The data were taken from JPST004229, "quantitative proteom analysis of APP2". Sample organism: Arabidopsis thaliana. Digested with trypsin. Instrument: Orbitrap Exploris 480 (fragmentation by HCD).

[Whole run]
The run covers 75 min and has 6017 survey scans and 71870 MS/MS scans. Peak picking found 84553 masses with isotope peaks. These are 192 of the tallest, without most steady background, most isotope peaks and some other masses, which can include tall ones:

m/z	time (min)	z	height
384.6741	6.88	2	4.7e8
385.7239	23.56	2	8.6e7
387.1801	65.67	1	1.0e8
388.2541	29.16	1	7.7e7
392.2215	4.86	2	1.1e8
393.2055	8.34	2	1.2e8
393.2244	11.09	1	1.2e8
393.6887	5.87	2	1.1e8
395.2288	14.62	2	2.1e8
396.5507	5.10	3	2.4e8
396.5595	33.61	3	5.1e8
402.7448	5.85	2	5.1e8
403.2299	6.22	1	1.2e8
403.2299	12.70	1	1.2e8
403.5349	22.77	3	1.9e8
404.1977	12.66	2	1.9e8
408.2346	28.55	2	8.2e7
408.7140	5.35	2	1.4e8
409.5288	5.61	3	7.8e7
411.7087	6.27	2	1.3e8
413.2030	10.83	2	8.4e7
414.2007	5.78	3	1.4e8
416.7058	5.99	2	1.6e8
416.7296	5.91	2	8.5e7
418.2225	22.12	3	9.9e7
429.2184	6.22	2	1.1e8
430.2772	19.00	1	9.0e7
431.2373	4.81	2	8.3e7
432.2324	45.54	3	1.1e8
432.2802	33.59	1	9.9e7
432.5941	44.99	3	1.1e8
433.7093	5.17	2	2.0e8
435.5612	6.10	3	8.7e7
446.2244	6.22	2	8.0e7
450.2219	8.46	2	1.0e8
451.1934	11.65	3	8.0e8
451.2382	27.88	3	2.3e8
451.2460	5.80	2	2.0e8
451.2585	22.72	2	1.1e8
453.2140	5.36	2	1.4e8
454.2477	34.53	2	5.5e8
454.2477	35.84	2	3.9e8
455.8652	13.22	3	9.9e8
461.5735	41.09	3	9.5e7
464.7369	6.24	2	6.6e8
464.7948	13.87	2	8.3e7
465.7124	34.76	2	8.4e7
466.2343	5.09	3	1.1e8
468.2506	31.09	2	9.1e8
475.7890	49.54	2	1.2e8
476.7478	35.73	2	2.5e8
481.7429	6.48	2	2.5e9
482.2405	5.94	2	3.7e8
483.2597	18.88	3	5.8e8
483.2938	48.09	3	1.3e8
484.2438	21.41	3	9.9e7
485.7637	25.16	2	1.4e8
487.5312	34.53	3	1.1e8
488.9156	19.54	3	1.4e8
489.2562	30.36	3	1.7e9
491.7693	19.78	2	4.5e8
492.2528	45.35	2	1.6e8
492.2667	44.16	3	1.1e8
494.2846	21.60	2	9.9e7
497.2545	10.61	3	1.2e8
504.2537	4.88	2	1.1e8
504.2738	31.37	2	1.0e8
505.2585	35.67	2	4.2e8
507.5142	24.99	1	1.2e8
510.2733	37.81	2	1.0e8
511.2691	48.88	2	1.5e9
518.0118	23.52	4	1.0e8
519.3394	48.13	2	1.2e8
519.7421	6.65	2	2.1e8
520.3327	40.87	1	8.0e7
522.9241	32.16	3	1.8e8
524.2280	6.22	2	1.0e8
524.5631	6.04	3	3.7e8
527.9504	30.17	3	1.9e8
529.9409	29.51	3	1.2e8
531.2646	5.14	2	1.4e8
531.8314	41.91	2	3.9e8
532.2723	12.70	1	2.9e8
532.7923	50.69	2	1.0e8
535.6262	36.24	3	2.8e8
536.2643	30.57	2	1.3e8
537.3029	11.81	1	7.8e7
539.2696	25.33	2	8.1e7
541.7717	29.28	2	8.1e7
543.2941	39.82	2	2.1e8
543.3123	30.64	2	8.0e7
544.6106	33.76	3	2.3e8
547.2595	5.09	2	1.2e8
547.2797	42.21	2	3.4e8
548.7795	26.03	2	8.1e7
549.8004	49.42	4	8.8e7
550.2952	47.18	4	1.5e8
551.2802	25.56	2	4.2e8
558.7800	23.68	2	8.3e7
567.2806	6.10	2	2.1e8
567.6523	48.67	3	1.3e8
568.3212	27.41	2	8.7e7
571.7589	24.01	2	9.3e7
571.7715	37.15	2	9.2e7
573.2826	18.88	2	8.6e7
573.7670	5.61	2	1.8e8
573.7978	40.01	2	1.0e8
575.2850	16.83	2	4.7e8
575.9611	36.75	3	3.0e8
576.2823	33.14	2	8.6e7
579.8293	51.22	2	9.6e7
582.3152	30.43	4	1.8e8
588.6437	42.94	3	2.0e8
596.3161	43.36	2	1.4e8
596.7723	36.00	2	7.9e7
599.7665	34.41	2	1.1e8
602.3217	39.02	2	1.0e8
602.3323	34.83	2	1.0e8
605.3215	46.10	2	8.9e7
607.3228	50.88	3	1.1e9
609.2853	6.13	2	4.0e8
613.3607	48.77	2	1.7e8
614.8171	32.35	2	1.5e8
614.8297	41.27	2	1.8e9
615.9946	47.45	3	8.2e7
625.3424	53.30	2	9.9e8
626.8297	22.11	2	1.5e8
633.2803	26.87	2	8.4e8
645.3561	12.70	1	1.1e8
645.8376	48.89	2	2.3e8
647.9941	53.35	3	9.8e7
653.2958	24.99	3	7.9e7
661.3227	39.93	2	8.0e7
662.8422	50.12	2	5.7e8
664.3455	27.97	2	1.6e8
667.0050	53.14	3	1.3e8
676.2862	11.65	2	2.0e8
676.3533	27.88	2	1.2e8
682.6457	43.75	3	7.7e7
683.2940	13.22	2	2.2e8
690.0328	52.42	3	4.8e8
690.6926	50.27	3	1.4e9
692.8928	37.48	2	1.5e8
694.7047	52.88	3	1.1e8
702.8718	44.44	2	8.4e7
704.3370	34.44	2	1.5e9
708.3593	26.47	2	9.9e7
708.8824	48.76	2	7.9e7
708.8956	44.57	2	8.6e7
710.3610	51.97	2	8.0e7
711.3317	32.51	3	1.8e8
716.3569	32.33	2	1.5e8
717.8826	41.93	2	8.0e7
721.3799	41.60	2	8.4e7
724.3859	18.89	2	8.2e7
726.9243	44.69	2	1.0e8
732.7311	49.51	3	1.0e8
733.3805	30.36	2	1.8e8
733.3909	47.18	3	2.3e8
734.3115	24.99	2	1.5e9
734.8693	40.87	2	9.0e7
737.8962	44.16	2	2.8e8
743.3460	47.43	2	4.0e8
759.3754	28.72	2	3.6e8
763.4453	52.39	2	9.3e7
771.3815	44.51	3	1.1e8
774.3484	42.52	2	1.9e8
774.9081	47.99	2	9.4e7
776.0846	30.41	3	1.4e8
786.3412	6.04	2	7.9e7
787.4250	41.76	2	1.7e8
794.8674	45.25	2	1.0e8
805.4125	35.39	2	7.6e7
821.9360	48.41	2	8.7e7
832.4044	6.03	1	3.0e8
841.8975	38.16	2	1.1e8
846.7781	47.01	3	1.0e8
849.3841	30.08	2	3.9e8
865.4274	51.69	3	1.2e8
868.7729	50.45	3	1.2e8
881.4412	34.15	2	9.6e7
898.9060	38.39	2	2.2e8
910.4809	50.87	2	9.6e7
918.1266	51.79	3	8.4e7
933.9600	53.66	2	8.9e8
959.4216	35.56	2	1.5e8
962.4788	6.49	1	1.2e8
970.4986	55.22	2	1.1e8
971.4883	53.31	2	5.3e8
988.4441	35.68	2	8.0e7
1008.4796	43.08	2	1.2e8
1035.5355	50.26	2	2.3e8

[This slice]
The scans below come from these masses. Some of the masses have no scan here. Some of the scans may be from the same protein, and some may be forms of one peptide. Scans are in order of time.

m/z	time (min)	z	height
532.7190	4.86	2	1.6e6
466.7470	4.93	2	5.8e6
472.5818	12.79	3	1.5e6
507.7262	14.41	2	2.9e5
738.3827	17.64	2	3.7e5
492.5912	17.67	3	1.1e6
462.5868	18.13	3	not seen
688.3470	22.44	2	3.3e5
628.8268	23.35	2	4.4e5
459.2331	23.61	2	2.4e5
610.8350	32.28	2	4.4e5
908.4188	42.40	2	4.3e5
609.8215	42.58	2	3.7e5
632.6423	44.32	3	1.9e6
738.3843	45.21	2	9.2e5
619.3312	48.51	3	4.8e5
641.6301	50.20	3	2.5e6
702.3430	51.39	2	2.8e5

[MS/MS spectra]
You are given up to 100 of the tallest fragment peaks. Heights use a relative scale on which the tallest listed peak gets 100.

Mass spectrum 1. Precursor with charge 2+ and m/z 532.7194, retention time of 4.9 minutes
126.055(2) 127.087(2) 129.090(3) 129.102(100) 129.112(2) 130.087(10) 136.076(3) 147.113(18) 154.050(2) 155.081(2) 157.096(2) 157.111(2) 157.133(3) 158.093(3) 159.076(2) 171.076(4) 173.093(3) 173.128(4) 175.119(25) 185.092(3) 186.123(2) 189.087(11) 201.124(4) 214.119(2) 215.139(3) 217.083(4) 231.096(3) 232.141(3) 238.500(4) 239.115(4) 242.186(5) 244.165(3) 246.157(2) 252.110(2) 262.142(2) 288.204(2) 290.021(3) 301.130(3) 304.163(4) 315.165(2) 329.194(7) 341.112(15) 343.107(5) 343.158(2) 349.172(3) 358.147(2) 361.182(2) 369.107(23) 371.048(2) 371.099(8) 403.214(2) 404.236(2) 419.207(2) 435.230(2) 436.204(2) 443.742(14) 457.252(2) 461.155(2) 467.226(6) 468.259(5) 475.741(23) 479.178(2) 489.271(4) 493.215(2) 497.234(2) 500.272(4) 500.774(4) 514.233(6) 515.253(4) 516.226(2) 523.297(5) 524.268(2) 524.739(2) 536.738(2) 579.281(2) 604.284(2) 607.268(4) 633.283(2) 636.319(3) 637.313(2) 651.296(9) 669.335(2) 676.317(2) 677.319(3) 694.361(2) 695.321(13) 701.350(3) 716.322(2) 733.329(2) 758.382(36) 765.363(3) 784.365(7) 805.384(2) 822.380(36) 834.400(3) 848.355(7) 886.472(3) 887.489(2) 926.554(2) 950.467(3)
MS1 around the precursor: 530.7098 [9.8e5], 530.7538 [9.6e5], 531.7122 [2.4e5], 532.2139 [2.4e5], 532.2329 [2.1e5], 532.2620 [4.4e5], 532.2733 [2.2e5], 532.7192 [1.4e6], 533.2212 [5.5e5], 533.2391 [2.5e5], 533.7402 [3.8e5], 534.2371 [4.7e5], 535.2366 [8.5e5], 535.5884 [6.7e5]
Likeliest peptide: SEDEM(+15.99)QPGR (prob. 90%)
From: Eukaryotic translation initiation factor 4B2 (EIF4B2, Q9SAD7)
Assignments:
158.093,y1-NH3
175.119,y1
189.087,a2
217.083,b2
232.141,y2
329.194,y3
457.252,y4
461.155,b4
604.284,y5
669.335,y6-CH4SO
733.329,y6
784.365,y7-CH4SO
848.355,y7

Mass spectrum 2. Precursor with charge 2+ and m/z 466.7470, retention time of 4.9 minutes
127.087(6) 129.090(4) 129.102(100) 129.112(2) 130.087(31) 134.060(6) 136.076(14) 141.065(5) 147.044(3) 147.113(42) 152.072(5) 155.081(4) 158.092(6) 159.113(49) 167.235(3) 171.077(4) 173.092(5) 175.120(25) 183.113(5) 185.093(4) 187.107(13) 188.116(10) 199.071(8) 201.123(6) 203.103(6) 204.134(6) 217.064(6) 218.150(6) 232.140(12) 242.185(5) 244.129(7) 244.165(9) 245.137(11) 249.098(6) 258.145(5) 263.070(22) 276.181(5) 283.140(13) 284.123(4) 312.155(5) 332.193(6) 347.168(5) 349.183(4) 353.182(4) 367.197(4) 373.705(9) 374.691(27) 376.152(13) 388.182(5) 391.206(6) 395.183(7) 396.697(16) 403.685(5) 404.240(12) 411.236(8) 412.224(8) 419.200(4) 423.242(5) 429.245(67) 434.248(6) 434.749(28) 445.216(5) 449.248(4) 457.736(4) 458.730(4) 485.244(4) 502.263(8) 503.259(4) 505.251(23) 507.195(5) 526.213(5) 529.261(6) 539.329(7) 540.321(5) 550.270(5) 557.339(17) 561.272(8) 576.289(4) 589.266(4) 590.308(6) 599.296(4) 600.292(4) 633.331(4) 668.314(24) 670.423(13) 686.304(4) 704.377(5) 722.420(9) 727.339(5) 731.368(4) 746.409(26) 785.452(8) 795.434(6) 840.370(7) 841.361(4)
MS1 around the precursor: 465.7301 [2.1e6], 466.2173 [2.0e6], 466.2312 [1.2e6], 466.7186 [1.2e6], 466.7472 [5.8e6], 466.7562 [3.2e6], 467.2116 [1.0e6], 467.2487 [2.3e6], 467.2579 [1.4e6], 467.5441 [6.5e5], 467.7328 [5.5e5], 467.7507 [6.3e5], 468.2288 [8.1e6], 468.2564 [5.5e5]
Likeliest peptide: M(+15.99)DLKPGQK (prob. 99%)
From: Phosphoethanolamine N-methyltransferase 2 (NMT2, Q944H0)
Assignments:
129.102,y1-H2O
130.087,y1-NH3
147.113,y1
199.071,b2-CH4SO
258.145,y2-NH3
263.070,b2
283.140,PGQ internal
312.155,b3-CH4SO
332.193,y3
376.152,b3
411.236,y4-H2O
412.224,y4-NH3
429.245,y4
434.749,parent-CH4SO^2+
457.736,parent-H2O^2+
557.339,y5
670.423,y6
785.452,y7

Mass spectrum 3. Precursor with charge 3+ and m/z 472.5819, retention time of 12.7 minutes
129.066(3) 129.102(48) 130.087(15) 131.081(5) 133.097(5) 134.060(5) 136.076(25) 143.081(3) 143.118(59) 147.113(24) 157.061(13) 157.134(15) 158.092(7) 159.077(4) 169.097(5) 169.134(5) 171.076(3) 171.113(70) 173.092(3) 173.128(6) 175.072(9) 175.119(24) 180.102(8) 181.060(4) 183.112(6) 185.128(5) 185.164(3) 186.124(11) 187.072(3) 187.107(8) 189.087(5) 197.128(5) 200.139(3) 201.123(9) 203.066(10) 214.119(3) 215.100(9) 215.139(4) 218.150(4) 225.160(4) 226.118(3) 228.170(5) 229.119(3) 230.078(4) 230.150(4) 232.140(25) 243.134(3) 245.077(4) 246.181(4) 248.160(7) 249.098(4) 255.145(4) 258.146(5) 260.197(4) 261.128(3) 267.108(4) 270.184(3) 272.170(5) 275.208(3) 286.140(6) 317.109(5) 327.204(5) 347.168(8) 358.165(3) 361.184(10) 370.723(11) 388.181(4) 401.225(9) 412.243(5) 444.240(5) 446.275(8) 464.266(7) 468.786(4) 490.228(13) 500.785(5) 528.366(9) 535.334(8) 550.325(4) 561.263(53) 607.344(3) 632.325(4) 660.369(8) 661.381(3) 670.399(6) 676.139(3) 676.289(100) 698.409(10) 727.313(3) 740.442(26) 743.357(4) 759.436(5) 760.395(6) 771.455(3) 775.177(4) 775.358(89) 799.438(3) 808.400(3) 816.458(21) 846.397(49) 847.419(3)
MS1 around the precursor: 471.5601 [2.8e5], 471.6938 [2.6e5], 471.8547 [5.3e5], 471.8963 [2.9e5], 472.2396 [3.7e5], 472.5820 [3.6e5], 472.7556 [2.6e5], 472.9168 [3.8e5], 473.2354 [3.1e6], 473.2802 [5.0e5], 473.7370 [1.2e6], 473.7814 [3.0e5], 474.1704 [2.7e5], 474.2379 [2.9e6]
Likeliest peptide: SDNVLM(+15.99)PDKKPR (prob. 99%)
From: Molybdenum cofactor sulfurase family protein (T19K24.17, O48588)
Assignments:
158.092,y1-NH3
175.072,a2
175.119,y1
203.066,b2
255.145,y2-NH3
272.170,y2
317.109,b3
327.204,NVL internal
370.723,y6^2+
412.243,y7-CH4SO^2+
444.240,y7^2+
468.786,y8-CH4SO^2+
500.785,y8^2+
528.366,y4
550.325,y9^2+
607.344,y10^2+
676.289,b6
740.442,y6
Probably mixed in: VAVDAEEGR/2 at m/z 473.24, with b2 171.113, y2 232.140, b3 270.184, y3 361.184, y4 490.228, y5 561.263, y7 775.358, y8 846.397

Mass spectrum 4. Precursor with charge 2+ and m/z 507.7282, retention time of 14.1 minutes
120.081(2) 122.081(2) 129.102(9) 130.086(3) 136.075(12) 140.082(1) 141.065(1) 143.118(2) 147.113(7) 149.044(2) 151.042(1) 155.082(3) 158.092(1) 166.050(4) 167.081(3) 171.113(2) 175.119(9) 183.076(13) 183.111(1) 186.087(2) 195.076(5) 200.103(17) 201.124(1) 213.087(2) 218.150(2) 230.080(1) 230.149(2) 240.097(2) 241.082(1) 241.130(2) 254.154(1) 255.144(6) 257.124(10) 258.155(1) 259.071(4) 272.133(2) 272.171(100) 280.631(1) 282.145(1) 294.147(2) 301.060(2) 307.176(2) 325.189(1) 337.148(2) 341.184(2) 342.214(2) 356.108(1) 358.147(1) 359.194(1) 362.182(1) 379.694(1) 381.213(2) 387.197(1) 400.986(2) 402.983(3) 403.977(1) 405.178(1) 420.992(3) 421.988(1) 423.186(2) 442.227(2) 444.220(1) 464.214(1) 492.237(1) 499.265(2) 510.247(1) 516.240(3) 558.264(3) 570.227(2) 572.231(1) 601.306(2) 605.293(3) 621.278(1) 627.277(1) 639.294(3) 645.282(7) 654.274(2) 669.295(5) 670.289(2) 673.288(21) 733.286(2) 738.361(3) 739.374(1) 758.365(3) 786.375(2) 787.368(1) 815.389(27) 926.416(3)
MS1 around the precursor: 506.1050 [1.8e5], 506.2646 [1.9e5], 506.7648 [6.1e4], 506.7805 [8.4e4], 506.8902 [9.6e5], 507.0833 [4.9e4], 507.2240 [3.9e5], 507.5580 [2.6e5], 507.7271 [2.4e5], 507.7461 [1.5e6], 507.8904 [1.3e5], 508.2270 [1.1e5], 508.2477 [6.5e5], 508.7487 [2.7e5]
Likeliest peptide: EM(+15.99)VEEYAK (prob. 90%)
From: Serine hydroxymethyltransferase 2, mitochondrial (SHM2, Q94C74)
Assignments:
129.102,y1-H2O
130.086,y1-NH3
136.075,immonium Y
147.113,y1
201.124,y2-NH3
213.087,b2-CH4SO
218.150,y2
259.071,b2-H2O
358.147,b3-H2O
381.213,y3
492.237,y4-H2O
510.247,y4
621.278,y5-H2O
639.294,y5
738.361,y6
Probably mixed in: TREGNDLYM(+15.99)EM(+15.99)K/3 at m/z 506.89, with b2 258.155, y2 294.147, b3 387.197, y3 423.186, b4 444.220, b5 558.264, y4 570.227, b6 673.288, y5 733.286, b7 786.375

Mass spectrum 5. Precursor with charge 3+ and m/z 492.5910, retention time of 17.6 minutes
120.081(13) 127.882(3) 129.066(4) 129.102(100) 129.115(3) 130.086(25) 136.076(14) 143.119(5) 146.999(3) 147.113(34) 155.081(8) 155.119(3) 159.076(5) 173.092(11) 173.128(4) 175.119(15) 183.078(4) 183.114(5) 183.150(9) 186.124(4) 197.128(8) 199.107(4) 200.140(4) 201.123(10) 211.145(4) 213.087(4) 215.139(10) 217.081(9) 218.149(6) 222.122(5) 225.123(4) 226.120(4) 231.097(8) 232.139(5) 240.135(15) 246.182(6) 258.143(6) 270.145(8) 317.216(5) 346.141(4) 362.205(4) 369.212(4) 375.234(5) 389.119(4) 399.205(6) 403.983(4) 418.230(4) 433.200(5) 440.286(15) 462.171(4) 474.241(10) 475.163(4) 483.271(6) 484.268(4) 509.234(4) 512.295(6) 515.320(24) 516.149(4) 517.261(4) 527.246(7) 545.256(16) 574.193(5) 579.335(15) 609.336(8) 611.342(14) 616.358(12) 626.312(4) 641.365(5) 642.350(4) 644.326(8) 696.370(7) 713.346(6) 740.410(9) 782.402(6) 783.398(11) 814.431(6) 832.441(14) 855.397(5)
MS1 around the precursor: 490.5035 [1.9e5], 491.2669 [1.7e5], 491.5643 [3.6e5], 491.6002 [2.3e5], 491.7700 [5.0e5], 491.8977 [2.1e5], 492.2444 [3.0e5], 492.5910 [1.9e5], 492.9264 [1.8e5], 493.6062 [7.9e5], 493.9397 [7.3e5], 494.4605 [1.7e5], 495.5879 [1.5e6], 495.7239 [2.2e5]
Likeliest peptide: KADTEVSETPTAVK (prob. 99%)
From: Eukaryotic translation initiation factor 4B2 (EIF4B2, Q9SAD7)
Assignments:
129.102,y1-H2O
130.086,y1-NH3
147.113,y1
183.114,b2-NH3
200.140,b2
201.123,y4-NH3^2+
246.182,y2
270.145,PTA internal
317.216,y3
369.212,PTAV internal
515.320,y5
517.261,a5
527.246,b5-H2O
545.256,b5
626.312,b6-H2O
644.326,b6
713.346,b7-H2O
814.431,y8-H2O
832.441,y8

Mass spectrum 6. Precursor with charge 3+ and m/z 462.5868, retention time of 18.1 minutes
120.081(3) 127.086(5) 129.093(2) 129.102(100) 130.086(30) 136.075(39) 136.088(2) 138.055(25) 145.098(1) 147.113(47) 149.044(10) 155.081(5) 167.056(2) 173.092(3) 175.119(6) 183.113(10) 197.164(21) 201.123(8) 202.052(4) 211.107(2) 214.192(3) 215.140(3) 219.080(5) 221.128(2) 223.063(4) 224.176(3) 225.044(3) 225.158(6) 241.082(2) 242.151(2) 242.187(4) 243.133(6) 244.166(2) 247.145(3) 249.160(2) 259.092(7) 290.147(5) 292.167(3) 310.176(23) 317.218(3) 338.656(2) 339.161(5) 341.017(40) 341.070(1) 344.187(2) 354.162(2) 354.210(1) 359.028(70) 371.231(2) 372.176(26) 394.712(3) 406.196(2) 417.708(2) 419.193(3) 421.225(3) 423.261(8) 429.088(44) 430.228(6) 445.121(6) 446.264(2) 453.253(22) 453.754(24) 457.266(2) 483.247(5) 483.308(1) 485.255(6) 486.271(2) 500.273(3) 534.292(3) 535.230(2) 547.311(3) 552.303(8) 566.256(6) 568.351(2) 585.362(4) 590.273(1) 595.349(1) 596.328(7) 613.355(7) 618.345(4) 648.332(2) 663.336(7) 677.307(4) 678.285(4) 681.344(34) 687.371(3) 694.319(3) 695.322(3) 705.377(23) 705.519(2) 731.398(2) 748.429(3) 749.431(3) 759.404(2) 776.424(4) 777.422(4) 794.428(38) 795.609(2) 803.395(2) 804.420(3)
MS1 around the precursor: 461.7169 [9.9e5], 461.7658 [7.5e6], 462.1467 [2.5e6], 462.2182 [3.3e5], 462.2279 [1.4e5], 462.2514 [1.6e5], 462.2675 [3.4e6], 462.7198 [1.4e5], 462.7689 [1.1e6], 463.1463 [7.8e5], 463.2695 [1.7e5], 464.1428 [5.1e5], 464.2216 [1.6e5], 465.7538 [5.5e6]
Likeliest peptide: unidentified

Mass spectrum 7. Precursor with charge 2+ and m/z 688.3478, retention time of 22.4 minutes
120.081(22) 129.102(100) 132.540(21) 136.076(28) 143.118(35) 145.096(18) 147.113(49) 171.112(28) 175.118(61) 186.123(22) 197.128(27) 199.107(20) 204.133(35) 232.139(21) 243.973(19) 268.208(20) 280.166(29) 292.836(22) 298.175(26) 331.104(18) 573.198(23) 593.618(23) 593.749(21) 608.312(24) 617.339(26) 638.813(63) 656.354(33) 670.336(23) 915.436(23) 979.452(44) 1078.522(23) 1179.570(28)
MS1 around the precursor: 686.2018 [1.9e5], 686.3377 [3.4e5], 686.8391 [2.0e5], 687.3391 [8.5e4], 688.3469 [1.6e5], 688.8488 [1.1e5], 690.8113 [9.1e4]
Likeliest peptide: VPTVNQETGVM(+15.99)GK (prob. 99%)
From: Molybdenum cofactor sulfurase family protein (T19K24.17, O48588)
Assignments:
129.102,y1-H2O
147.113,y1
186.123,y2-H2O
197.128,b2
204.133,y2
280.166,b3-H2O
298.175,b3
608.312,y6
638.813,y12^2+
979.452,y9
1078.522,y10
1179.570,y11

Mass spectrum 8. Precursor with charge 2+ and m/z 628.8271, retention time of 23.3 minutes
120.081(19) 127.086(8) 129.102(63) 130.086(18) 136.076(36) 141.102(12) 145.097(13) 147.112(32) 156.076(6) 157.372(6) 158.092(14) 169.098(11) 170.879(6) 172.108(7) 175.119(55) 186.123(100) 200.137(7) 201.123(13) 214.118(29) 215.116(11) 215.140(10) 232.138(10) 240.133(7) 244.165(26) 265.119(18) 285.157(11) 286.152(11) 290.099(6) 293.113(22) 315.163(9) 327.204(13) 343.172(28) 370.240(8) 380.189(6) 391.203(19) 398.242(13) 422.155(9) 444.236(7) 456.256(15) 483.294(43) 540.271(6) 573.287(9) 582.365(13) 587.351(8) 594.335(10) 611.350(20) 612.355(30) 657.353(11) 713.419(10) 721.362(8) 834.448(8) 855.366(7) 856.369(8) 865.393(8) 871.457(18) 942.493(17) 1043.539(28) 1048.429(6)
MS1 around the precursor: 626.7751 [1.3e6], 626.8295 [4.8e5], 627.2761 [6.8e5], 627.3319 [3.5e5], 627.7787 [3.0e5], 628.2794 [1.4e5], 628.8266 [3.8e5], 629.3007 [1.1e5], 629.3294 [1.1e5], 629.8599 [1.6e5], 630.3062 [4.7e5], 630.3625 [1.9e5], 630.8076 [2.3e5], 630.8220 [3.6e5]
Likeliest peptide: NVTASSDVPAAPK (prob. 99%)
From: At5g24165 (At5g24165, Q8LDQ8)
Assignments:
129.102,y1-H2O
130.086,y1-NH3
147.112,y1
186.123,a2
214.118,b2
240.133,PAA internal
244.165,y2
290.099,SSD internal
315.163,b3
483.294,y5
582.365,y6
871.457,y9
942.493,y10
1043.539,y11

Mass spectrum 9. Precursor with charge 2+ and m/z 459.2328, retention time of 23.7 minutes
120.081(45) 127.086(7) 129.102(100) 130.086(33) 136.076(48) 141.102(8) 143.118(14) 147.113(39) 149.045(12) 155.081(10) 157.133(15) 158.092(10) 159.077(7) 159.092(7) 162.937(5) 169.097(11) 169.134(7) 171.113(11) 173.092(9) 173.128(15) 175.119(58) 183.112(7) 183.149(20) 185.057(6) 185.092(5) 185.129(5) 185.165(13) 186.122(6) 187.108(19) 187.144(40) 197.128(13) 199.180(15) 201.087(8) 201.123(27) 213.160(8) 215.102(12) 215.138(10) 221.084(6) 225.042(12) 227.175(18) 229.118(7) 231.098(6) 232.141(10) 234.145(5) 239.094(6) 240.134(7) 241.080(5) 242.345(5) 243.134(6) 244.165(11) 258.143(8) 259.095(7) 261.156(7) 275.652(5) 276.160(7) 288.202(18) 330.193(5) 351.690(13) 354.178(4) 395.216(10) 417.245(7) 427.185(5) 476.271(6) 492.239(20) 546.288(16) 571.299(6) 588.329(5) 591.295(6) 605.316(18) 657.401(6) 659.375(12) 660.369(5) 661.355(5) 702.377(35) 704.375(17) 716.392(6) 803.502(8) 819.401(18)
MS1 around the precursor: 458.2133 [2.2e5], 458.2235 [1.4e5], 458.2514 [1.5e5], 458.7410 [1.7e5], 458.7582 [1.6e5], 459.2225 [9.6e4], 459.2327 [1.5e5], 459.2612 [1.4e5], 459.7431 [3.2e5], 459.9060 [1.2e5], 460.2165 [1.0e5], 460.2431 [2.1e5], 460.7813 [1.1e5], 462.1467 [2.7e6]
Likeliest peptide: EEIEELR (prob. 80%); alternatively EELEEIR (prob. 10%)
Leucine and isoleucine cannot be told apart here.
From: Eukaryotic translation initiation factor 4B2 (EIF4B2, Q9SAD7) (or a close relative)
Assignments under the best match:
158.092,y1-NH3
175.119,y1
231.098,a2
241.080,b2-H2O
259.095,b2
288.202,y2
330.193,y5^2+
417.245,y3
546.288,y4
659.375,y5

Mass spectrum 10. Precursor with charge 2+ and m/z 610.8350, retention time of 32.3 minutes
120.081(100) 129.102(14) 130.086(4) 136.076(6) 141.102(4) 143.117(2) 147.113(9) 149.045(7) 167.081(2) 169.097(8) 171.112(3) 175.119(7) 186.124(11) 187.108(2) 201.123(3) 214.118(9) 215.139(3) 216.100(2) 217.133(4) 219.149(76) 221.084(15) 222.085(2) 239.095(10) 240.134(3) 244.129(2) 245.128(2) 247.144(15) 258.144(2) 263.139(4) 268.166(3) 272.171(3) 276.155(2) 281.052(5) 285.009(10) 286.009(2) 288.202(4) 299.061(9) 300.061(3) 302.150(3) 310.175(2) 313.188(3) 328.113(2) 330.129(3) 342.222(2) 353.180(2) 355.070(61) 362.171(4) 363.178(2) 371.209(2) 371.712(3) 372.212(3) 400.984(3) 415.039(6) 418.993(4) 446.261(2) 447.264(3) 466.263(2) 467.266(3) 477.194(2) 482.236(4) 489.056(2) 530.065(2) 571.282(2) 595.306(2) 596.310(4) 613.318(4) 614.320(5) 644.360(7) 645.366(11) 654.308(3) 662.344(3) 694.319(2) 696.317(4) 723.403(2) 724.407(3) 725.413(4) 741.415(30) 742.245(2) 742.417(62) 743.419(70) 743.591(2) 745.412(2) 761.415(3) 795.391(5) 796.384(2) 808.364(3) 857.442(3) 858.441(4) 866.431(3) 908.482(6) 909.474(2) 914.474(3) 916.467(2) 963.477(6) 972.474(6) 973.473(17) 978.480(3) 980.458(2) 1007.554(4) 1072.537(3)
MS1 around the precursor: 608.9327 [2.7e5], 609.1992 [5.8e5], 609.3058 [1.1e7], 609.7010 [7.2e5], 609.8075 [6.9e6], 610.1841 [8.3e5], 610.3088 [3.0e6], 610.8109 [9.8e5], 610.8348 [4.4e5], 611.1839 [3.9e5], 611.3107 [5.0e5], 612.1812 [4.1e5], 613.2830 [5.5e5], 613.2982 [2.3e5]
Likeliest peptide: NVVFVTNNSVK (prob. 99%)
From: Phosphoglycolate phosphatase 2 (PGLP2, Q8GWU0)
Assignments:
120.081,immonium F
129.102,y1-H2O
130.086,y1-NH3
147.113,y1
186.124,a2
214.118,b2
313.188,b3
372.212,y7-H2O^2+
447.264,VFVT internal
662.344,y6
761.415,y7
908.482,y8
1007.554,y9

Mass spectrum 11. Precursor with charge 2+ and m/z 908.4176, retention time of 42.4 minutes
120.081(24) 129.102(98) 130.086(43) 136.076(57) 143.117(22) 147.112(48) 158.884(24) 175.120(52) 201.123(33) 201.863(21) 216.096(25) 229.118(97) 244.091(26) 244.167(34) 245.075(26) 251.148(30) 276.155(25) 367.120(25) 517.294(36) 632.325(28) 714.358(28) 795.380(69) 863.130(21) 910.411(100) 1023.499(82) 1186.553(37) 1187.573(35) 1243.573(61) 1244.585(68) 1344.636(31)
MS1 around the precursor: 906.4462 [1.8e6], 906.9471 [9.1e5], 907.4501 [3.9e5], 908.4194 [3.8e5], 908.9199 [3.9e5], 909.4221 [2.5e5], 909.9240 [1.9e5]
Likeliest peptide: LDENTGYIDYDQLEK (prob. 99%)
From: Serine hydroxymethyltransferase 2, mitochondrial (SHM2, Q94C74)
Assignments:
129.102,y1-H2O
130.086,y1-NH3
136.076,immonium Y
147.112,y1
201.123,a2
216.096,NT internal
229.118,b2
244.091,EN internal
245.075,DE internal
276.155,y2
517.294,y4
632.325,y5
795.380,y6
910.411,y7
1023.499,y8
1186.553,y9
1243.573,y10
1244.585,y10 isotope
1344.636,y11

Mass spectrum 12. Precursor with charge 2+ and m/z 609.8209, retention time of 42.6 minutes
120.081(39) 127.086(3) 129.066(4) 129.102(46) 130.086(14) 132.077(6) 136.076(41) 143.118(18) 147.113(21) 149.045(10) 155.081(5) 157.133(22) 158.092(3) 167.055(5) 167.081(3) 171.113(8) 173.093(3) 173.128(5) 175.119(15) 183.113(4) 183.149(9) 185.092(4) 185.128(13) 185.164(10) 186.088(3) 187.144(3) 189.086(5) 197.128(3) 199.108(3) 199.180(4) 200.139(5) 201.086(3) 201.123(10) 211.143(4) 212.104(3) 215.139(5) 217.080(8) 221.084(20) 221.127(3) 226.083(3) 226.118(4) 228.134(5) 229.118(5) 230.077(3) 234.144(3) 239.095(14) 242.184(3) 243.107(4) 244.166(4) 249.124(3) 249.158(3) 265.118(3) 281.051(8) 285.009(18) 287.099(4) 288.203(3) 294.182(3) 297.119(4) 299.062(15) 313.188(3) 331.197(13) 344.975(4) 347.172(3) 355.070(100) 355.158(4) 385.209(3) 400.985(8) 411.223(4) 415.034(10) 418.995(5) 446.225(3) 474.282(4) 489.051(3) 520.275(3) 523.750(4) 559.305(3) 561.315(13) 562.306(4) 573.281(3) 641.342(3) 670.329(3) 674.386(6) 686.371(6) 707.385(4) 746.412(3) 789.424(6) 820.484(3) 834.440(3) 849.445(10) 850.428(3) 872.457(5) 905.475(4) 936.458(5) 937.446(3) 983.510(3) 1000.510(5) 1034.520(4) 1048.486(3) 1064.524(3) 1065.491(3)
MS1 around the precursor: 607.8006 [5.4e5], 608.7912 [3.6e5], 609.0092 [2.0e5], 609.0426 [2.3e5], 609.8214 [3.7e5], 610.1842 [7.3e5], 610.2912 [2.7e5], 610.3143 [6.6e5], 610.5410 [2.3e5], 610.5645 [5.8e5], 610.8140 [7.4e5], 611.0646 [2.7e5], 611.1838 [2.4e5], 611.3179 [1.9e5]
Likeliest peptide: ALEAFQLDPSK (prob. 99%)
From: Serine hydroxymethyltransferase 2, mitochondrial (SHM2, Q94C74)
Assignments:
120.081,immonium F
129.102,y1-H2O
130.086,y1-NH3
147.113,y1
157.133,a2
185.128,b2
234.144,y2
313.188,y3-H2O
331.197,y3
385.209,b4
446.225,y4
559.305,y5
670.329,y6-NH3
834.440,y7
905.475,y8
1034.520,y9
Probably mixed in: SELKDLYINQAVQM(+15.99)DISGNRK/4 at m/z 610.31, with b2 217.080, y4 474.282, y5 561.315, b6 686.371, y7 789.424, y8 936.458

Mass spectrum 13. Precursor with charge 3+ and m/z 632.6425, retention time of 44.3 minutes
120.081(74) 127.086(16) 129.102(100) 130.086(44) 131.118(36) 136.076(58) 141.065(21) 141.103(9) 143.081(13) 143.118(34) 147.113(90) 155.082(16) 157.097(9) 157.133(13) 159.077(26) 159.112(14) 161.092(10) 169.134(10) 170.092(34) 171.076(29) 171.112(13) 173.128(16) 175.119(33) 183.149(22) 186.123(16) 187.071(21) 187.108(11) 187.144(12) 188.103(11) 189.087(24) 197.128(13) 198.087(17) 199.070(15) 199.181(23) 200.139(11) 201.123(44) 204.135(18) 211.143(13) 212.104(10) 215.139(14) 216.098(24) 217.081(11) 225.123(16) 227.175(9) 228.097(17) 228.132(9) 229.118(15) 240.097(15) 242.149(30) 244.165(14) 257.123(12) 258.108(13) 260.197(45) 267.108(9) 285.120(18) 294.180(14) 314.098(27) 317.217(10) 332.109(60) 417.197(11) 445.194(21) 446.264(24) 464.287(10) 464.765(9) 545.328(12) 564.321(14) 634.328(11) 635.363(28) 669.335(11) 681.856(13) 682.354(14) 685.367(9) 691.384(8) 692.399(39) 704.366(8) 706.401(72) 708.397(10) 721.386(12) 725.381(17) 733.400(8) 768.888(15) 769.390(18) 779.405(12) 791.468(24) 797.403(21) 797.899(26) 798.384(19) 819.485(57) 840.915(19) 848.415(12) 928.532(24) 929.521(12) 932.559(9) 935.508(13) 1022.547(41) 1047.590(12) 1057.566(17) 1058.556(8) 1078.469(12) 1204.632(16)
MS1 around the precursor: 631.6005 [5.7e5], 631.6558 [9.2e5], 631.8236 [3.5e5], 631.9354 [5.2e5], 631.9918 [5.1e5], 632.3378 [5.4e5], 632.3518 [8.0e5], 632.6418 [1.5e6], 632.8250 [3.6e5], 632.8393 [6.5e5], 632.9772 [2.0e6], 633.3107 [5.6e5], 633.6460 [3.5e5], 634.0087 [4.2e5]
Likeliest peptide: GGTSGSSSAFEHVFVGEIK (prob. 99%)
From: Putative serine protease-like protein (Q8RWB6)
Assignments:
120.081,immonium F
129.102,y1-H2O
130.086,y1-NH3
147.113,y1
188.103,a3
198.087,b3-H2O
216.098,b3
260.197,y2
285.120,b4-H2O
446.264,y4
464.765,y8^2+
545.328,y5
681.856,y12^2+
682.354,y12^2+ isotope
692.399,y6
725.381,y13^2+
768.888,y14^2+
769.390,y14^2+ isotope
791.468,y7
797.403,y15^2+
797.899,y15^2+ isotope
840.915,y16^2+
928.532,y8
1057.566,y9
1204.632,y10

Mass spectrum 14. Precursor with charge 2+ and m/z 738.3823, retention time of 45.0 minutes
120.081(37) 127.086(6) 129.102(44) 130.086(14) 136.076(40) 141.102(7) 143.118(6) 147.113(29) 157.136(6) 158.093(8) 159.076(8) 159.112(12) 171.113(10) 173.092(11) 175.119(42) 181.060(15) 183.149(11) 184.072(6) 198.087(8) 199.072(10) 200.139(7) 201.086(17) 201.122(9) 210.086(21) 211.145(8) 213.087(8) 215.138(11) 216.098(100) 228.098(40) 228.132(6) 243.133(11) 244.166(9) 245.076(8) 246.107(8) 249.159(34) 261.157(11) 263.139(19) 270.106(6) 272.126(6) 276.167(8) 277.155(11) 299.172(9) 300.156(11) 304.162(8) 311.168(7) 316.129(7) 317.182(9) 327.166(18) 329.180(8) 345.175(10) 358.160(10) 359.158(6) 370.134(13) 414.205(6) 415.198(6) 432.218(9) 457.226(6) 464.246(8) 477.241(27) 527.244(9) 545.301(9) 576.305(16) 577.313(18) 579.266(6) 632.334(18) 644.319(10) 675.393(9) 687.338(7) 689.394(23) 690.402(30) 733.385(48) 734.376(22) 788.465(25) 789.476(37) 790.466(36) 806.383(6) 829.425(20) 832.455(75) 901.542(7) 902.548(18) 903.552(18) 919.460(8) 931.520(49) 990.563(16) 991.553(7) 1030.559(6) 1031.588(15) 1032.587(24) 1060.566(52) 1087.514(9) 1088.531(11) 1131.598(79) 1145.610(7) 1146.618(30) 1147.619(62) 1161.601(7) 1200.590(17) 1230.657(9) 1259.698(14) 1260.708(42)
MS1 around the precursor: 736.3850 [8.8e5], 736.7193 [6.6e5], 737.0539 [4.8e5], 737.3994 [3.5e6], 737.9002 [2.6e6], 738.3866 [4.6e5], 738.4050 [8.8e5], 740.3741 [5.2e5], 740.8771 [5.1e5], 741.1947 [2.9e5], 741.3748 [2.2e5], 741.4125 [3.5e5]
The same neutral mass as scan 5, in a different charge state, but 27 min later. Shared peaks include scan 5's b2, b6, y1 and y8.
Likeliest peptide: KADTEVSETPTAVK (prob. 90%)
From: Eukaryotic translation initiation factor 4B2 (EIF4B2, Q9SAD7)
Assignments:
129.102,y1-H2O
130.086,y1-NH3
147.113,y1
200.139,b2
527.244,b5-H2O
644.319,b6
832.455,y8
931.520,y9
1060.566,y10
1161.601,y11

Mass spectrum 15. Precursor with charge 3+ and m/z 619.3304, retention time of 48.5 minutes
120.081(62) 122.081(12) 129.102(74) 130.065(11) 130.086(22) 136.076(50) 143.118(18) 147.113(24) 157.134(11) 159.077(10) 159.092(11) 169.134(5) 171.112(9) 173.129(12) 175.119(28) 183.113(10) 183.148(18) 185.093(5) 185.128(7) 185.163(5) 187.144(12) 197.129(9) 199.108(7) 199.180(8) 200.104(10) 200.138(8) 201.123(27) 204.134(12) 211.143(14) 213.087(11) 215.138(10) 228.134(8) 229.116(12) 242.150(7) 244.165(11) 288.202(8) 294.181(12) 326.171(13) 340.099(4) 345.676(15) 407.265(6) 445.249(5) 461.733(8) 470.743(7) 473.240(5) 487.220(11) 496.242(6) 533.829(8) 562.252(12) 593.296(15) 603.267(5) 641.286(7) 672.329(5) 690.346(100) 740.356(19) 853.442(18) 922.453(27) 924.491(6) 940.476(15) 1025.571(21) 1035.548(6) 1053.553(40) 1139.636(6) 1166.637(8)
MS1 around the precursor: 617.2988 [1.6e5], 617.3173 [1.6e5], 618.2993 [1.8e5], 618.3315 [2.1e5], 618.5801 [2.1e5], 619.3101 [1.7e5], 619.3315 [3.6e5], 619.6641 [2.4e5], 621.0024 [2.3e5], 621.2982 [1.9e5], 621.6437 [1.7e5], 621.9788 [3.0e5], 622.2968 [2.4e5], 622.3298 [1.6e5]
Likeliest peptide: EERPEVLSLIPPYEGK (prob. 60%); alternatively EERPEVLSLLPPYEGK (prob. 35%)
Leucine and isoleucine cannot be told apart here.
From: Phosphoethanolamine N-methyltransferase 2 (NMT2, Q944H0) (or a close relative)
Assignments under the best match:
129.102,y1-H2O
130.086,y1-NH3
136.076,immonium Y
147.113,y1
173.129,LS-CO internal
183.113,LS-H2O internal
183.148,IP-CO internal
201.123,LS internal
204.134,y2
211.143,IP internal
229.116,EV internal
326.171,PEV internal
345.676,y6^2+
461.733,b8-H2O^2+
470.743,b8^2+
487.220,PPYE internal
496.242,y4
593.296,y5
641.286,b5
672.329,y6-H2O
690.346,y6
740.356,b6
853.442,b7
922.453,b8-H2O
940.476,b8
1035.548,b9-H2O
1053.553,b9
1166.637,b10

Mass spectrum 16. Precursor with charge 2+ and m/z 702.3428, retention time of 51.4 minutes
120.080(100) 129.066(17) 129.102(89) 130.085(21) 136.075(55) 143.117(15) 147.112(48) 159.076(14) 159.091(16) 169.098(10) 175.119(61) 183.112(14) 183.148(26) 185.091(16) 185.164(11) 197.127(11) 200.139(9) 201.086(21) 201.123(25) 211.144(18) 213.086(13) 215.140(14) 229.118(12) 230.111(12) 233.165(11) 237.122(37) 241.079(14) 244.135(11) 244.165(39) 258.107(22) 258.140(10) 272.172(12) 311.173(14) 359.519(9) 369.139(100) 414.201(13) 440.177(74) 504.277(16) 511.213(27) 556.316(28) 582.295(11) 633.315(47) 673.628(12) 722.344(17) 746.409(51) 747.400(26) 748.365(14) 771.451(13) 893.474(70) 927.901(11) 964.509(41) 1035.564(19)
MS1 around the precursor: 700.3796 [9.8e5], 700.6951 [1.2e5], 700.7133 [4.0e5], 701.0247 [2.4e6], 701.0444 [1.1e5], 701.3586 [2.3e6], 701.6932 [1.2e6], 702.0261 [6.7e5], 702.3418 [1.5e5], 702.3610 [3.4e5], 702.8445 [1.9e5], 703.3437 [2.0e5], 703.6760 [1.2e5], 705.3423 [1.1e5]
Likeliest peptide: (-17.03)-QEQAAFIEEISR (prob. 99%)
From: Putative serine protease-like protein (Q8RWB6)
Assignments:
120.080,immonium F
175.119,y1
183.112,IS-H2O internal
201.123,IS internal
213.086,a2
230.111,EQ-CO internal
241.079,b2
258.107,EQ internal
369.139,b3
440.177,b4
504.277,y4
511.213,b5
582.295,y10^2+
633.315,y5
746.409,y6
893.474,y7
964.509,y8
1035.564,y9

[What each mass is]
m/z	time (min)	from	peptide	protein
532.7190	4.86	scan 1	SEDEM(+15.99)QPGR	EIF4B2
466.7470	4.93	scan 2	M(+15.99)DLKPGQK	NMT2
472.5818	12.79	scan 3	SDNVLM(+15.99)PDKKPR	T19K24.17
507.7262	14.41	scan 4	EM(+15.99)VEEYAK	SHM2
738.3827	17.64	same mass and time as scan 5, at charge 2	KADTEVSETPTAVK	EIF4B2
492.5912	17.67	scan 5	KADTEVSETPTAVK	EIF4B2
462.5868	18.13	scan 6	unknown	-
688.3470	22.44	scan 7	VPTVNQETGVM(+15.99)GK	T19K24.17
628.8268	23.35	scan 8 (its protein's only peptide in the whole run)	NVTASSDVPAAPK	At5g24165 (Q8LDQ8) (rests on one peptide)
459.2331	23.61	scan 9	EEIEELR (I or L uncertain)	EIF4B2 (or a close relative)
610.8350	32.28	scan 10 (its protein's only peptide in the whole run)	NVVFVTNNSVK	PGLP2 (rests on one peptide)
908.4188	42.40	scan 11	LDENTGYIDYDQLEK	SHM2
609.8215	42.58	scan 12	ALEAFQLDPSK	SHM2
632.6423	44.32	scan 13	GGTSGSSSAFEHVFVGEIK	Putative serine protease-like protein (Q8RWB6)
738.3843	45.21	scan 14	KADTEVSETPTAVK	EIF4B2
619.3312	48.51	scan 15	EERPEVLSLIPPYEGK (I or L uncertain)	NMT2 (or a close relative)
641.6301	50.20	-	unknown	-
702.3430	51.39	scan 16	(-17.03)-QEQAAFIEEISR	Putative serine protease-like protein (Q8RWB6)

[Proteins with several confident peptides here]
- Scans 1, 5, 9 and 14: 3 peptides of Eukaryotic translation initiation factor 4B2 (EIF4B2, Q9SAD7). These scans cover residues 88-96, 275-288 and 408-414 of its 549 residues. 1 of the peptides could also come from a close relative.
- Scans 2 and 15: 2 peptides of Phosphoethanolamine N-methyltransferase 2 (NMT2, Q944H0). These scans cover residues 40-55 and 278-285 of its 491 residues. 1 of the peptides could also come from a close relative.
- Scans 3 and 7: 2 peptides of Molybdenum cofactor sulfurase family protein (T19K24.17, O48588). These scans cover residues 227-239 and 251-262 of its 308 residues.
- Scans 4, 11 and 12: 3 peptides of Serine hydroxymethyltransferase 2, mitochondrial (SHM2, Q94C74). These scans cover residues 129-139, 203-217 and 494-501 of its 517 residues.
- Scans 13 and 16: 2 peptides of Putative serine protease-like protein (Q8RWB6). These scans cover residues 249-260 and 299-317 of its 434 residues.